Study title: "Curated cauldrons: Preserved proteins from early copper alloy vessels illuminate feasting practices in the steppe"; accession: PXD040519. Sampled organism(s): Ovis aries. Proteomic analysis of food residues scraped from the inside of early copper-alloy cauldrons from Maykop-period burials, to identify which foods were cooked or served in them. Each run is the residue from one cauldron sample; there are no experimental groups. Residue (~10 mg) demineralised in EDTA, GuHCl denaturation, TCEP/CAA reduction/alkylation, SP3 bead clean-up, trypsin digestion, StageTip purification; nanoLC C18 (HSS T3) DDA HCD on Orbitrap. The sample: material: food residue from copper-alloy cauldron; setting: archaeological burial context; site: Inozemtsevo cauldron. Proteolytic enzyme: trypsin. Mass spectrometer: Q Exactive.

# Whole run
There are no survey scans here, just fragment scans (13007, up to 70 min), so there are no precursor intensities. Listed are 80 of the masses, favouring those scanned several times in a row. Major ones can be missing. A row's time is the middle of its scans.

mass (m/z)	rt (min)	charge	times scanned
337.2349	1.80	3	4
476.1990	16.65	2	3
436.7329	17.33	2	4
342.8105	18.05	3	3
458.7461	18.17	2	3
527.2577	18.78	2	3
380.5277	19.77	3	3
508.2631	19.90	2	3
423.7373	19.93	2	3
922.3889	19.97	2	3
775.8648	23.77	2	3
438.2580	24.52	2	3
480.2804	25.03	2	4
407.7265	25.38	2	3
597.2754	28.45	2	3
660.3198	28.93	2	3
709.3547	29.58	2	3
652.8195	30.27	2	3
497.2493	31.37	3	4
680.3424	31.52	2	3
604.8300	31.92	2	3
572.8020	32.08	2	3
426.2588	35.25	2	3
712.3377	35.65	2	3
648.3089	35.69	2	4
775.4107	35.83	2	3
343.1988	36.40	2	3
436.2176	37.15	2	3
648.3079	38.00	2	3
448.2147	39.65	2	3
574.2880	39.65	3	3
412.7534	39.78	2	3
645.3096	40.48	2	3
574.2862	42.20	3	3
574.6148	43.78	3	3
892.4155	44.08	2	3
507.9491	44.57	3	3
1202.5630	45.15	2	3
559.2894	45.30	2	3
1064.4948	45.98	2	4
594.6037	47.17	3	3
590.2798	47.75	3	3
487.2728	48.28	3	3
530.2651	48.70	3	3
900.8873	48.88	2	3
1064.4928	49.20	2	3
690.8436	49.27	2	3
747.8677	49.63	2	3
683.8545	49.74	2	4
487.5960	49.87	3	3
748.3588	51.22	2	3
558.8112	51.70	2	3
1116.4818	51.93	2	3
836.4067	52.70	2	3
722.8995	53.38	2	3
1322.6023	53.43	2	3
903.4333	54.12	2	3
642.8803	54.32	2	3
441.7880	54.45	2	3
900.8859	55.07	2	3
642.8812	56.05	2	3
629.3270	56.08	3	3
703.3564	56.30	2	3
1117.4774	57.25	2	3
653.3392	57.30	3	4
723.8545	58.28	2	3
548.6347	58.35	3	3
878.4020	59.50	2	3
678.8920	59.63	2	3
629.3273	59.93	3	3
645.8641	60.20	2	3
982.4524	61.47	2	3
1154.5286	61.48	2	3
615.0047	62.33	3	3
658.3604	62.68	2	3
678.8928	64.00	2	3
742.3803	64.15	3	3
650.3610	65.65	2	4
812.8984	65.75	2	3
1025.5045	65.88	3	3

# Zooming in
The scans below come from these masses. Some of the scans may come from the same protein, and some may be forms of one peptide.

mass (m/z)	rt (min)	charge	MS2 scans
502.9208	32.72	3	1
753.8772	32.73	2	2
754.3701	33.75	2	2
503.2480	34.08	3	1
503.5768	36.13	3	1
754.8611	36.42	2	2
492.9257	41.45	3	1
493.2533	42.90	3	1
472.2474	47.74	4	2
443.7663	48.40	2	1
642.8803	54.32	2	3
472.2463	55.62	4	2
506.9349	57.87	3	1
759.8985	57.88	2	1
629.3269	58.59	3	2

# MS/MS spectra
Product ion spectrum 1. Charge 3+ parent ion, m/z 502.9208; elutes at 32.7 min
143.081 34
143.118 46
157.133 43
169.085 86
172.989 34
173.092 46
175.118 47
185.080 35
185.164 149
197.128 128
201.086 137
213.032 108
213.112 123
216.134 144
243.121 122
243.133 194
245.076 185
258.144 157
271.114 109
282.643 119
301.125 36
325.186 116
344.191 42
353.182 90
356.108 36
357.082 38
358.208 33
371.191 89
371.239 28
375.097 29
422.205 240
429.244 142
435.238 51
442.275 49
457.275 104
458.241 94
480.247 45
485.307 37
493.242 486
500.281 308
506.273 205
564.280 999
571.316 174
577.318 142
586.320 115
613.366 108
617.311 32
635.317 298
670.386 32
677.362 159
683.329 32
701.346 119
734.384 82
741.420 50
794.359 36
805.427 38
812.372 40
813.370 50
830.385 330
Ions assigned: 422.205 is y3 +M[Oxidation]QK; 493.242 is y4 +A; 564.280 is y5 +A; 282.643 is y5^2; 677.362 is y6 +L; 216.134 is b2 +SK; 344.191 is b3 +Q; 457.275 is b4 +L; 586.320 is b5 +E; 701.346 is b6 +D; 830.385 is b7 +E; 258.144 is y2-NH3; 358.208 is y3-CH4SO; 429.244 is y4-CH4SO; 500.281 is y5-CH4SO; 613.366 is y6-CH4SO; 683.329 is b6-H2O; 812.372 is b7-H2O; 143.081 is int. AA; 243.133 is int. LE; 245.076 is int. ED; 353.182 is int. QLE-H2O; 371.191 is int. QLE
Suggested sequence: SKQLEDELAAM[Oxidation]QK
Match probability: 99%
Competing matches: -

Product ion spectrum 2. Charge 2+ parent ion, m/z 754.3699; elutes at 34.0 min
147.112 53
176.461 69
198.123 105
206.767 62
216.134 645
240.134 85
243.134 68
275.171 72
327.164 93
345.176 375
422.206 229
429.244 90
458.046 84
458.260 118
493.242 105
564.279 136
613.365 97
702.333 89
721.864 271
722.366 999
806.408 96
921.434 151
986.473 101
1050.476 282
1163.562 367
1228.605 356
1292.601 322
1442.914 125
Relative to scan 1, the neutral mass is about 0.98 Da heavier. Recurring here: scan 1's b2, y3, y4 and y5. Shifted by that mass: that scan's b3 to 345.176, b4 to 458.260, b6 to 702.333.
Ions assigned: 147.112 is y1 +K; 275.171 is y2 +Q; 422.206 is y3 +M[Oxidation]; 493.242 is y4 +A; 564.279 is y5 +A; 806.408 is y7 +EL; 921.434 is y8 +D; 1050.476 is y9 +E; 1163.562 is y10 +L; 1292.601 is y11 +Q[Deamidated]; 216.134 is b2 +SK; 345.176 is b3 +Q[Deamidated]; 458.260 is b4 +L; 702.333 is b6 +ED; 429.244 is y4-CH4SO; 613.365 is y6-CH4SO; 986.473 is y9-CH4SO; 1228.605 is y11-CH4SO; 198.123 is b2-H2O; 327.164 is b3-H2O; 722.366 is parent-CH4SO^2; 243.134 is int. Q[Deamidated]L
Suggested sequence: SKQ[Deamidated]LEDELAAM[Oxidation]QK
Match probability: 99%
Competing matches: -

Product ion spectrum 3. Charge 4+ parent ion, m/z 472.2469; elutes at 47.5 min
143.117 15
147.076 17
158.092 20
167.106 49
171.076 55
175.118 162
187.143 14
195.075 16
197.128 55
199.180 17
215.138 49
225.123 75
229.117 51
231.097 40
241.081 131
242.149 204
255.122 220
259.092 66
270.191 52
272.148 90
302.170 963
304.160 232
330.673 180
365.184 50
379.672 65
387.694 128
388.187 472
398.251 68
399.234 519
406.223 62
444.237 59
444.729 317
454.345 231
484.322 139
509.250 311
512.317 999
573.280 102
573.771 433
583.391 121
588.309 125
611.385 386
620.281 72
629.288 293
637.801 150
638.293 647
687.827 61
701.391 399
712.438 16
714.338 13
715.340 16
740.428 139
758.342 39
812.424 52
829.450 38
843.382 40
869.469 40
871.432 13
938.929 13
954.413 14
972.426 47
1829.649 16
Ions assigned: 175.118 is y1 +R; 304.160 is y2 +E; 330.673 is y5^2 +RAQ[Deamidated]; 388.187 is y6^2 +D; 444.729 is y7^2 +L; 509.250 is y8^2 +E; 573.771 is y9^2 +E; 638.293 is y10^2 +E; 687.827 is y11^2 +V; 270.191 is b2 +RI; 399.234 is b3 +Q[Deamidated]; 512.317 is b4 +L; 611.385 is b5 +V; 740.428 is b6 +E; 869.469 is b7 +E; 158.092 is y1-NH3; 758.342 is y6-NH3; 379.672 is y6-NH3^2; 871.432 is y7-NH3; 629.288 is y10-H2O^2; 484.322 is a4; 583.391 is a5; 712.438 is a6; 229.117 is int. VE; 231.097 is int. EE-CO; 241.081 is int. EE-H2O; 259.092 is int. EE
Suggested sequence: RIQ[Deamidated]LVEEELDRAQ[Deamidated]ER
Match probability: 98%
Competing matches: -

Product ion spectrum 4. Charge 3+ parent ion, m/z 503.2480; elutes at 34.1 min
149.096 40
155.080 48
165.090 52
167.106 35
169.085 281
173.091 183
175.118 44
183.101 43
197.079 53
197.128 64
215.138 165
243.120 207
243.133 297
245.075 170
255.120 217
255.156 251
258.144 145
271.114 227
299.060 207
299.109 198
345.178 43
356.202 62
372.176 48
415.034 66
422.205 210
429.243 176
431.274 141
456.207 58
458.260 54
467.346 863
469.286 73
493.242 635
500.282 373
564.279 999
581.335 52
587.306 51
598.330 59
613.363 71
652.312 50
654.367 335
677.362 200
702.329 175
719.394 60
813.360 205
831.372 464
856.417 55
Same neutral mass as scan 2, in a different charge state and at about the same time. The peaks in common include scan 2's b3, b4, b6, y3, y4 and y5.
Ions assigned: 422.205 is y3 +M[Oxidation]QK; 493.242 is y4 +A; 564.279 is y5 +A; 677.362 is y6 +L; 345.178 is b3 +SKQ[Deamidated]; 173.091 is b3^2; 458.260 is b4 +L; 587.306 is b5 +E; 702.329 is b6 +D; 831.372 is b7 +E; 258.144 is y2-NH3; 429.243 is y4-CH4SO; 500.282 is y5-CH4SO; 613.363 is y6-CH4SO; 813.360 is b7-H2O; 372.176 is int. Q[Deamidated]LE
Suggested sequence: SKQ[Deamidated]LEDELAAM[Oxidation]QK
Match probability: 95%
Competing matches: -

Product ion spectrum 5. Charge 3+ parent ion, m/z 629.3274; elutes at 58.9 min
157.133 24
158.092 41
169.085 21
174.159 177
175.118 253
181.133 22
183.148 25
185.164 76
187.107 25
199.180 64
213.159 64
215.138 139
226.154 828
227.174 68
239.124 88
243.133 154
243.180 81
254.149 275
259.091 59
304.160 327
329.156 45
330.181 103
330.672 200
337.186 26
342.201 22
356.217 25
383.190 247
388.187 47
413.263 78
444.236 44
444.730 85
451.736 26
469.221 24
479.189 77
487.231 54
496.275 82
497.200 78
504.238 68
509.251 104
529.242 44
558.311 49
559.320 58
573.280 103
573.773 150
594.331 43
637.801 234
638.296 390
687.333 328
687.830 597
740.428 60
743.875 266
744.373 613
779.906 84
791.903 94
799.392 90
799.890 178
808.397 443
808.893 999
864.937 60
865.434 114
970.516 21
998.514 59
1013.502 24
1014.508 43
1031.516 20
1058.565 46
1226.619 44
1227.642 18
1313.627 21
The same neutral mass as scan 3, at another charge, but 11 min later. Recurring here: scan 3's y2, y5^2, y6^2, y7^2, y8^2, y9^2, y10^2 and y11^2.
Ions assigned: 175.118 is y1 +R; 304.160 is y2 +E; 504.238 is y4 +AQ[Deamidated]; 330.672 is y5^2 +R; 388.187 is y6^2 +D; 444.730 is y7^2 +L; 509.251 is y8^2 +E; 573.773 is y9^2 +E; 638.296 is y10^2 +E; 687.830 is y11^2 +V; 744.373 is y12^2 +L; 808.893 is y13^2 +Q[Deamidated]; 865.434 is y14^2 +I; 740.428 is b6; 998.514 is b8 +EE; 1226.619 is b10 +LD; 791.903 is b13^2 +RAQ[Deamidated]; 158.092 is y1-NH3; 799.890 is y13-H2O^2; 970.516 is a8; 185.164 is int. LV-CO; 213.159 is int. LV; 215.138 is int. IQ[Deamidated]-CO; 243.133 is int. IQ[Deamidated]; 259.091 is int. EE; 342.201 is int. Q[Deamidated]LV; 356.217 is int. IQ[Deamidated]L
Suggested sequence: RIQ[Deamidated]LVEEELDRAQ[Deamidated]ER
Match probability: 85%
Competing matches: R[Deamidated]IQLVEEELDRAQ[Deamidated]ER [10%]
The fragments leave the site open.

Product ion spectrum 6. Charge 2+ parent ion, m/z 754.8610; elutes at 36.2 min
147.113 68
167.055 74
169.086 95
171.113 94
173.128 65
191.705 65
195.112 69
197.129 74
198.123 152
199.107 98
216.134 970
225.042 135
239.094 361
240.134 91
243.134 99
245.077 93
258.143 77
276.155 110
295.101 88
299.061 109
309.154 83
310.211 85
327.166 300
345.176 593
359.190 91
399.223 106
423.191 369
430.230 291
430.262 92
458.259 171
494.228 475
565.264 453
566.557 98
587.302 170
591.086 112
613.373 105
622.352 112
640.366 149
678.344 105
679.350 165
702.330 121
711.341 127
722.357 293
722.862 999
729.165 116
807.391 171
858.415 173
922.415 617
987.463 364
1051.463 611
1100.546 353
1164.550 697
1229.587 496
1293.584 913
Against scan 2, the neutral mass is about 0.98 Da heavier. Shared peaks include scan 2's b2, b3, b4, b6 and y1. Shifted by that mass: that scan's y2 to 276.155, y3 to 423.191, y4 to 494.228, y5 to 565.264, y7 to 807.391.
Ions assigned: 147.113 is y1 +K; 276.155 is y2 +Q[Deamidated]; 423.191 is y3 +M[Oxidation]; 494.228 is y4 +A; 565.264 is y5 +A; 678.344 is y6 +L; 807.391 is y7 +E; 922.415 is y8 +D; 1051.463 is y9 +E; 1164.550 is y10 +L; 1293.584 is y11 +Q[Deamidated]; 711.341 is y12^2 +K; 216.134 is b2 +SK; 345.176 is b3 +Q[Deamidated]; 458.259 is b4 +L; 587.302 is b5 +E; 702.330 is b6 +D; 258.143 is y2-H2O; 359.190 is y3-CH4SO; 430.230 is y4-CH4SO; 858.415 is y8-CH4SO; 987.463 is y9-CH4SO; 1100.546 is y10-CH4SO; 1229.587 is y11-CH4SO; 198.123 is b2-H2O; 199.107 is b2-NH3; 327.166 is b3-H2O; 430.262 is a4; 722.862 is parent-CH4SO^2; 243.134 is int. Q[Deamidated]L; 245.077 is int. ED
Suggested sequence: SKQ[Deamidated]LEDELAAM[Oxidation]Q[Deamidated]K
Match probability: 99%
Competing matches: -

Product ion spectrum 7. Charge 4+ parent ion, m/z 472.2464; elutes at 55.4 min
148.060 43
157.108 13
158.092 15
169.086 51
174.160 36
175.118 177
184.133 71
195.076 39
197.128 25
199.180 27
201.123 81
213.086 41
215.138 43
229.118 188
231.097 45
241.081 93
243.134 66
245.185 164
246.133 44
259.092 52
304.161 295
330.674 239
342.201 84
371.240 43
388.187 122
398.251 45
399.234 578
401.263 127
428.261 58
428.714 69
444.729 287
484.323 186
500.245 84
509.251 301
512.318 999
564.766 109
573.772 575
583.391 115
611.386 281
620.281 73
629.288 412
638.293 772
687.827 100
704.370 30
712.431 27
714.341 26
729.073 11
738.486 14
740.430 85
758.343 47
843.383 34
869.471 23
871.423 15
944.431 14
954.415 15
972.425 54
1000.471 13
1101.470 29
Same precursor as scan 3, but 8 min later. The peaks in common include scan 3's y2, y5^2, y6^2, y7^2, y8^2, y9^2, y10^2 and y11^2.
Ions assigned: 175.118 is y1 +R; 304.161 is y2 +E; 330.674 is y5^2 +RAQ[Deamidated]; 388.187 is y6^2 +D; 444.729 is y7^2 +L; 509.251 is y8^2 +E; 573.772 is y9^2 +E; 638.293 is y10^2 +E; 687.827 is y11^2 +V; 399.234 is b3 +RIQ[Deamidated]; 512.318 is b4 +L; 611.386 is b5 +V; 740.430 is b6 +E; 869.471 is b7 +E; 157.108 is y1-H2O; 158.092 is y1-NH3; 758.343 is y6-NH3; 871.423 is y7-NH3; 1000.471 is y8-NH3; 500.245 is y8-H2O^2; 564.766 is y9-H2O^2; 629.288 is y10-H2O^2; 371.240 is a3; 484.323 is a4; 583.391 is a5; 712.431 is a6; 201.123 is int. VE-CO; 215.138 is int. IQ[Deamidated]-CO; 229.118 is int. VE; 231.097 is int. EE-CO; 241.081 is int. EE-H2O; 243.134 is int. IQ[Deamidated]; 259.092 is int. EE; 342.201 is int. Q[Deamidated]LV
Suggested sequence: RIQ[Deamidated]LVEEELDRAQ[Deamidated]ER
Match probability: 95%
Competing matches: -

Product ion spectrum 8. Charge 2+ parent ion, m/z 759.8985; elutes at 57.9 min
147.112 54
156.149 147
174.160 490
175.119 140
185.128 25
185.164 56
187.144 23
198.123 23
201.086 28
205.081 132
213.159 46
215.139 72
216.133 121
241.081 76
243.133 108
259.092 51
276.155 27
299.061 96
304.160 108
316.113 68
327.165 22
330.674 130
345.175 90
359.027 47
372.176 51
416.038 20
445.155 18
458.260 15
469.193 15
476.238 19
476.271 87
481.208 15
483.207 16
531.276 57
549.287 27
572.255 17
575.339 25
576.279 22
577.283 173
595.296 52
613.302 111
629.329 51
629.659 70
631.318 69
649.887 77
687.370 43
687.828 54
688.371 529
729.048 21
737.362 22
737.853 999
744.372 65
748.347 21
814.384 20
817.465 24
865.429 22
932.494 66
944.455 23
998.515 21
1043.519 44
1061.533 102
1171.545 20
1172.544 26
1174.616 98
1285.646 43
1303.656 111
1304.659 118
Ions assigned: 147.112 is y1 +K; 276.155 is y2 +Q[Deamidated]; 476.271 is y4 +SL; 575.339 is y5 +V; 817.465 is y7 +EL; 932.494 is y8 +D; 1061.533 is y9 +E; 1174.616 is y10 +L; 1303.656 is y11 +Q[Deamidated]; 216.133 is b2 +SK; 345.175 is b3 +Q[Deamidated]; 458.260 is b4 +L; 944.455 is b8; 1043.519 is b9 +V; 1285.646 is y11-H2O; 198.123 is b2-H2O; 327.165 is b3-H2O; 1304.659 is y11 iso1
Suggested sequence: SKQ[Deamidated]LEDELVSLQ[Deamidated]K
Match probability: 99%
Competing matches: -

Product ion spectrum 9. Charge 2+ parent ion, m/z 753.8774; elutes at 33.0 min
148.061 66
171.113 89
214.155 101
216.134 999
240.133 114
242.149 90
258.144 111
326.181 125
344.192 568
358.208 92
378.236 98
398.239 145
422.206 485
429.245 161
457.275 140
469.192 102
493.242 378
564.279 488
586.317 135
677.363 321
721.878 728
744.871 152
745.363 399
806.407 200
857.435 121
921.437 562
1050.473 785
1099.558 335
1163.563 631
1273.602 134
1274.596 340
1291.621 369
The same neutral mass as scan 1, at another charge and at about the same time. The peaks in common include that scan's b2, b3, b4, b5, y3, y4, y5 and y6.
Ions assigned: 422.206 is y3 +M[Oxidation]QK; 493.242 is y4 +A; 564.279 is y5 +A; 677.363 is y6 +L; 806.407 is y7 +E; 921.437 is y8 +D; 1050.473 is y9 +E; 1163.563 is y10 +L; 1291.621 is y11 +Q; 216.134 is b2 +SK; 344.192 is b3 +Q; 457.275 is b4 +L; 586.317 is b5 +E; 258.144 is y2-NH3; 358.208 is y3-CH4SO; 429.245 is y4-CH4SO; 857.435 is y8-CH4SO; 1099.558 is y10-CH4SO; 1273.602 is y11-H2O; 1274.596 is y11-NH3; 326.181 is b3-H2O; 721.878 is parent-CH4SO^2; 744.871 is parent-H2O^2; 745.363 is parent-NH3^2; 214.155 is int. QL-CO; 242.149 is int. QL
Suggested sequence: SKQLEDELAAM[Oxidation]QK
Match probability: 99%
Competing matches: -

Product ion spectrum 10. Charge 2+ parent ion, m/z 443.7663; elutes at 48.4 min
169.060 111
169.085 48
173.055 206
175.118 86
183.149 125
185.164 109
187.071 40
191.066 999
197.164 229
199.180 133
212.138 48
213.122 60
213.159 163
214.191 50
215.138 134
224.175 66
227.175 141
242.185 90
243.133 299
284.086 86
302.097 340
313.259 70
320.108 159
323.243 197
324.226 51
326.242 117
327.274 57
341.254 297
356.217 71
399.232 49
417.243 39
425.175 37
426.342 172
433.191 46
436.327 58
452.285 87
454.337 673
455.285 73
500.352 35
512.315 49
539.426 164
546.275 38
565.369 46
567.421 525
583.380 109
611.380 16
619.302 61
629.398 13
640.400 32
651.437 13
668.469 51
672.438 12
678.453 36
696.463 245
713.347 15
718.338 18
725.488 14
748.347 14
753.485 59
Ions assigned: 191.066 is y2 +GD; 320.108 is y3 +E; 433.191 is y4 +I; 546.275 is y5 +I; 242.185 is b2 +KL; 341.254 is b3 +V; 454.337 is b4 +I; 567.421 is b5 +I; 696.463 is b6 +E; 753.485 is b7 +G; 173.055 is y2-H2O; 302.097 is y3-H2O; 224.175 is b2-H2O; 323.243 is b3-H2O; 324.226 is b3-NH3; 436.327 is b4-H2O; 678.453 is b6-H2O; 214.191 is a2; 313.259 is a3; 426.342 is a4; 539.426 is a5; 668.469 is a6; 725.488 is a7; 169.060 is int. EG-H2O; 185.164 is int. LV-CO; 187.071 is int. EG; 199.180 is int. II-CO; 213.159 is int. LV; 215.138 is int. IE-CO; 227.175 is int. II; 243.133 is int. IE; 326.242 is int. LVI; 356.217 is int. IIE; 455.285 is int. VIIE
Suggested sequence: KLVIIEGD
Match probability: 99%
Competing matches: -

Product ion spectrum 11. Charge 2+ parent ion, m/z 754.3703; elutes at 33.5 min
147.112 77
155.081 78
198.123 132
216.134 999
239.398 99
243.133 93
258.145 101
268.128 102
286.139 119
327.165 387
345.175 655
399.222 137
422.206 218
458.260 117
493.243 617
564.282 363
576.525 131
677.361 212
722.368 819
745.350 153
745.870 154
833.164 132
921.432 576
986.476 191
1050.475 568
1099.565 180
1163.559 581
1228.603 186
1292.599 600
Same precursor as scan 2. The peaks in common include scan 2's y1, y3, y4, y5, y8, y9, y10 and y11.
Ions assigned: 147.112 is y1 +K; 422.206 is y3 +M[Oxidation]Q; 493.243 is y4 +A; 564.282 is y5 +A; 677.361 is y6 +L; 921.432 is y8 +DE; 1050.475 is y9 +E; 1163.559 is y10 +L; 1292.599 is y11 +Q[Deamidated]; 216.134 is b2 +SK; 345.175 is b3 +Q[Deamidated]; 458.260 is b4 +L; 258.145 is y2-NH3; 986.476 is y9-CH4SO; 1099.565 is y10-CH4SO; 1228.603 is y11-CH4SO; 198.123 is b2-H2O; 327.165 is b3-H2O; 722.368 is parent-CH4SO^2; 243.133 is int. Q[Deamidated]L
Suggested sequence: SKQ[Deamidated]LEDELAAM[Oxidation]QK
Match probability: 99%
Competing matches: -

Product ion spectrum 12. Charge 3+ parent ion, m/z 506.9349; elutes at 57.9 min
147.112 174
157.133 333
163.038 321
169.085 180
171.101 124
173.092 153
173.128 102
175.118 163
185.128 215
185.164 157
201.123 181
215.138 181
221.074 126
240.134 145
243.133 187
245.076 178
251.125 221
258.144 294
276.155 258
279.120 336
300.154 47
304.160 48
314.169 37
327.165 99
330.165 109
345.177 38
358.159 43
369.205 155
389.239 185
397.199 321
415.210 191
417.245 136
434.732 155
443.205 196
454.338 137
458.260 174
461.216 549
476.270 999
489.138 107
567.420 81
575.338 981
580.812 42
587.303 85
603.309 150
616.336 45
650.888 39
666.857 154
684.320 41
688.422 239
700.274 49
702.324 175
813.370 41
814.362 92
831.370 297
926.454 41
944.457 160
The same neutral mass as scan 8, in a different charge state and at about the same time. Recurring here: scan 8's b3, b4, b8, y1, y2, y4 and y5.
Ions assigned: 147.112 is y1 +K; 276.155 is y2 +Q[Deamidated]; 389.239 is y3 +L; 476.270 is y4 +S; 575.338 is y5 +V; 688.422 is y6 +L; 345.177 is b3 +SKQ[Deamidated]; 173.092 is b3^2; 458.260 is b4 +L; 587.303 is b5 +E; 702.324 is b6 +D; 831.370 is b7 +E; 944.457 is b8 +L; 258.144 is y2-H2O; 327.165 is b3-H2O; 684.320 is b6-H2O; 173.128 is int. SL-CO; 201.123 is int. SL; 215.138 is int. Q[Deamidated]L-CO; 243.133 is int. Q[Deamidated]L; 245.076 is int. ED; 330.165 is int. SLQ[Deamidated]; 358.159 is int. LED
Suggested sequence: SKQ[Deamidated]LEDELVSLQ[Deamidated]K
Match probability: 95%
Competing matches: -

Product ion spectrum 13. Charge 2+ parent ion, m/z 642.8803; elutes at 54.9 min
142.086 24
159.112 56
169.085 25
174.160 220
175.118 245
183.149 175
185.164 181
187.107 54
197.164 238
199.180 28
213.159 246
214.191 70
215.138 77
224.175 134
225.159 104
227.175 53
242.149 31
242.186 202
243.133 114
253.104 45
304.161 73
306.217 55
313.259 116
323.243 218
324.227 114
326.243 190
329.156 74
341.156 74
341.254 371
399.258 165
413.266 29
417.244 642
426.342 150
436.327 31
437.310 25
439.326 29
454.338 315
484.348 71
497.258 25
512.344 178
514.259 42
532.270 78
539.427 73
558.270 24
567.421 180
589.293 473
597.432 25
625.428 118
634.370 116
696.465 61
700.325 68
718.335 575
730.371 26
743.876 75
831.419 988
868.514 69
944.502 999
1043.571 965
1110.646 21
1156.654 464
Relative to scan 10, the neutral mass is about 398.23 Da heavier. The peaks in common include scan 10's b2, b3, b4, b5 and b6. Shifted by that mass: scan 10's y2 to 589.293 (y5 here), y3 to 718.335 (y6 here), y4 to 831.419 (y7 here), y5 to 944.502 (y8 here).
Ions assigned: 175.118 is y1 +R; 304.161 is y2 +E; 417.244 is y3 +L; 532.270 is y4 +D; 589.293 is y5 +G; 718.335 is y6 +E; 831.419 is y7 +I; 944.502 is y8 +I; 1043.571 is y9 +V; 1156.654 is y10 +L; 242.186 is b2 +KL; 341.254 is b3 +V; 454.338 is b4 +I; 567.421 is b5 +I; 696.465 is b6 +E; 868.514 is b8 +GD; 1110.646 is b10 +LE; 514.259 is y4-H2O; 700.325 is y6-H2O; 224.175 is b2-H2O; 225.159 is b2-NH3; 323.243 is b3-H2O; 324.227 is b3-NH3; 436.327 is b4-H2O; 437.310 is b4-NH3; 214.191 is a2; 313.259 is a3; 426.342 is a4; 539.427 is a5; 634.370 is parent-NH3^2; 185.164 is int. LV-CO; 199.180 is int. II-CO; 213.159 is int. LV; 215.138 is int. IE-CO; 227.175 is int. II; 243.133 is int. IE; 326.243 is int. LVI; 439.326 is int. LVII
Suggested sequence: KLVIIEGDLER
Match probability: 99%
Competing matches: -

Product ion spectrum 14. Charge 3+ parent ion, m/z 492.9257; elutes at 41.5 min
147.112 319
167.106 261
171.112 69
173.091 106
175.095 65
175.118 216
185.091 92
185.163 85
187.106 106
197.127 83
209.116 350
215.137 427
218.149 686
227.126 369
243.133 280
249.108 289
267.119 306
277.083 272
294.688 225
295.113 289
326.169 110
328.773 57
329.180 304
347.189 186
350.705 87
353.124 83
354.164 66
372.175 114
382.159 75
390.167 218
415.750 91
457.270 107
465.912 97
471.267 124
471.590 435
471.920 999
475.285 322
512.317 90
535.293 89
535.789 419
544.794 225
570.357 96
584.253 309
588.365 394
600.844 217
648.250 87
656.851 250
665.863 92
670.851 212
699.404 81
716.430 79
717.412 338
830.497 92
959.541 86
Ions assigned: 147.112 is y1 +K; 218.149 is y2 +A; 347.189 is y3 +E; 475.285 is y4 +K; 588.365 is y5 +L; 294.688 is y5^2; 717.412 is y6 +Q[Deamidated]; 830.497 is y7 +I; 415.750 is y7^2; 959.541 is y8 +E; 600.844 is y10^2 +LQ; 277.083 is b2 +M[Oxidation]E; 390.167 is b3 +L; 329.180 is y3-H2O; 457.270 is y4-H2O; 570.357 is y5-H2O; 699.404 is y6-H2O; 471.267 is y8-H2O^2; 535.293 is y9-H2O^2; 535.789 is y9-NH3^2; 656.851 is y11-NH3^2; 326.169 is b3-CH4SO; 471.590 is parent-CH4SO^3; 215.137 is int. EL-CO; 243.133 is int. EL; 354.164 is int. EIQ[Deamidated]-H2O; 372.175 is int. EIQ[Deamidated]
Suggested sequence: M[Oxidation]ELQEIQ[Deamidated]LKEAK
Match probability: 50%
Competing matches: M[Oxidation]EIQEIQ[Deamidated]LKEAK [50%]
I/L variants: identical fragment masses.

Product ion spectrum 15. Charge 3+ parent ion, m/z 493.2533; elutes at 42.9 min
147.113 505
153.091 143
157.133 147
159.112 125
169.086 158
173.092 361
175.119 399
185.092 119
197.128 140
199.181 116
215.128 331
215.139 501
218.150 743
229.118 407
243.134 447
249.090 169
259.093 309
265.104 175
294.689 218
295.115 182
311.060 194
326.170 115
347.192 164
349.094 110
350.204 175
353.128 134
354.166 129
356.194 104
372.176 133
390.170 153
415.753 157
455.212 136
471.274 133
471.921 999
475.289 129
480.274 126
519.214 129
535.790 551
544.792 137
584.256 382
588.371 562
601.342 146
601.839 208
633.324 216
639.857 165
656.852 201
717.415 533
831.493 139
Ions assigned: 147.113 is y1 +K; 218.150 is y2 +A; 347.192 is y3 +E; 475.289 is y4 +K; 588.371 is y5 +L; 294.689 is y5^2; 717.415 is y6 +Q[Deamidated]; 415.753 is y7^2 +I; 480.274 is y8^2 +E; 544.792 is y9^2 +Q[Deamidated]; 601.342 is y10^2 +L; 390.170 is b3 +M[Oxidation]EL; 519.214 is b4 +Q[Deamidated]; 350.204 is y6-H2O^2; 535.790 is y9-H2O^2; 656.852 is y11-H2O^2; 326.170 is b3-CH4SO; 455.212 is b4-CH4SO; 584.256 is b5-CH4SO; 249.090 is a2; 471.921 is parent-CH4SO^3; 215.139 is int. EL-CO; 243.134 is int. EL; 259.093 is int. Q[Deamidated]E; 354.166 is int. ELQ[Deamidated]-H2O; 372.176 is int. ELQ[Deamidated]; 601.839 is y10^2 iso1
Suggested sequence: M[Oxidation]ELQ[Deamidated]EIQ[Deamidated]LKEAK
Match probability: 50%
Competing matches: M[Oxidation]EIQ[Deamidated]EIQ[Deamidated]LKEAK [50%]
I/L variants: identical fragment masses.

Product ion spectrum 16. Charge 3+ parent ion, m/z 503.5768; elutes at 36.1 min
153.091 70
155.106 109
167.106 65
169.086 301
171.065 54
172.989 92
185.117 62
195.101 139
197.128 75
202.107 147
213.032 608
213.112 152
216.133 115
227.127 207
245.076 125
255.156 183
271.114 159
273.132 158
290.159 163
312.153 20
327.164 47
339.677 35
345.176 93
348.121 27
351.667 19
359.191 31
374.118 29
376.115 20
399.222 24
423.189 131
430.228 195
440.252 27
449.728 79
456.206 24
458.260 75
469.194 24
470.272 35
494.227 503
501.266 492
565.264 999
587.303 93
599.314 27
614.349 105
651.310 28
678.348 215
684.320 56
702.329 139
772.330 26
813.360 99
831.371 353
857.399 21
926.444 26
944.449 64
The same neutral mass as scan 6, in a different charge state and at about the same time. Recurring here: scan 6's b3, b4, b5, b6, y3, y4, y5 and y6.
Ions assigned: 423.189 is y3 +M[Oxidation]Q[Deamidated]K; 494.227 is y4 +A; 565.264 is y5 +A; 678.348 is y6 +L; 339.677 is y6^2; 216.133 is b2 +SK; 345.176 is b3 +Q[Deamidated]; 458.260 is b4 +L; 587.303 is b5 +E; 702.329 is b6 +D; 351.667 is b6^2; 831.371 is b7 +E; 944.449 is b8 +L; 359.191 is y3-CH4SO; 430.228 is y4-CH4SO; 501.266 is y5-CH4SO; 614.349 is y6-CH4SO; 327.164 is b3-H2O; 440.252 is b4-H2O; 684.320 is b6-H2O; 813.360 is b7-H2O; 926.444 is b8-H2O; 245.076 is int. ED; 348.121 is int. AM[Oxidation]Q[Deamidated]; 374.118 is int. EDE
Suggested sequence: SKQ[Deamidated]LEDELAAM[Oxidation]Q[Deamidated]K
Match probability: 99%
Competing matches: -

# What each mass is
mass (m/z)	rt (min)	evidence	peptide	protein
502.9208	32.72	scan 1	SKQLEDELAAM[Oxidation]QK	a variant or close relative of Tropomyosin alpha-4 chain (A0A6P3E0T4)
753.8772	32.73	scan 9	SKQLEDELAAM[Oxidation]QK	a variant or close relative of Tropomyosin alpha-4 chain (A0A6P3E0T4)
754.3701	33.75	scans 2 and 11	SKQ[Deamidated]LEDELAAM[Oxidation]QK	a variant or close relative of Tropomyosin alpha-4 chain (A0A6P3E0T4)
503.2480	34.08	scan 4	SKQ[Deamidated]LEDELAAM[Oxidation]QK	a variant or close relative of Tropomyosin alpha-4 chain (A0A6P3E0T4)
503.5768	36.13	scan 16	SKQ[Deamidated]LEDELAAM[Oxidation]Q[Deamidated]K	a variant or close relative of Tropomyosin alpha-4 chain (A0A6P3E0T4)
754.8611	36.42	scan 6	SKQ[Deamidated]LEDELAAM[Oxidation]Q[Deamidated]K	a variant or close relative of Tropomyosin alpha-4 chain (A0A6P3E0T4)
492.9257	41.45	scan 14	M[Oxidation]ELQEIQ[Deamidated]LKEAK (I or L uncertain)	a variant or close relative of Tropomyosin alpha-4 chain (A0A6P3E0T4)
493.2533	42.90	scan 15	M[Oxidation]ELQ[Deamidated]EIQ[Deamidated]LKEAK (I or L uncertain)	a variant or close relative of Tropomyosin alpha-4 chain (A0A6P3E0T4)
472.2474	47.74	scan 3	RIQ[Deamidated]LVEEELDRAQ[Deamidated]ER	Tropomyosin alpha-4 chain (A0A6P3E0T4)
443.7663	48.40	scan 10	KLVIIEGD	a variant or close relative of Tropomyosin alpha-4 chain (A0A6P3E0T4)
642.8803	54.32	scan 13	KLVIIEGDLER	a variant or close relative of Tropomyosin alpha-4 chain (A0A6P3E0T4)
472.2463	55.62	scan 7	RIQ[Deamidated]LVEEELDRAQ[Deamidated]ER	Tropomyosin alpha-4 chain (A0A6P3E0T4)
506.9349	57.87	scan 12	SKQ[Deamidated]LEDELVSLQ[Deamidated]K	a variant or close relative of Tropomyosin alpha-4 chain (A0A6P3E0T4)
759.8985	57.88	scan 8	SKQ[Deamidated]LEDELVSLQ[Deamidated]K	a variant or close relative of Tropomyosin alpha-4 chain (A0A6P3E0T4)
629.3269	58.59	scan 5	RIQ[Deamidated]LVEEELDRAQ[Deamidated]ER (site uncertain)	Tropomyosin alpha-4 chain (A0A6P3E0T4)

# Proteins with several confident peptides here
- Scans 1, 2, 3, 4, 5, 6, 7, 8, 9, 10, 11, 12, 13, 14, 15 and 16: 6 peptides of Tropomyosin alpha-4 chain (JEQ12_009056, A0A6P3E0T4) or of its close relatives.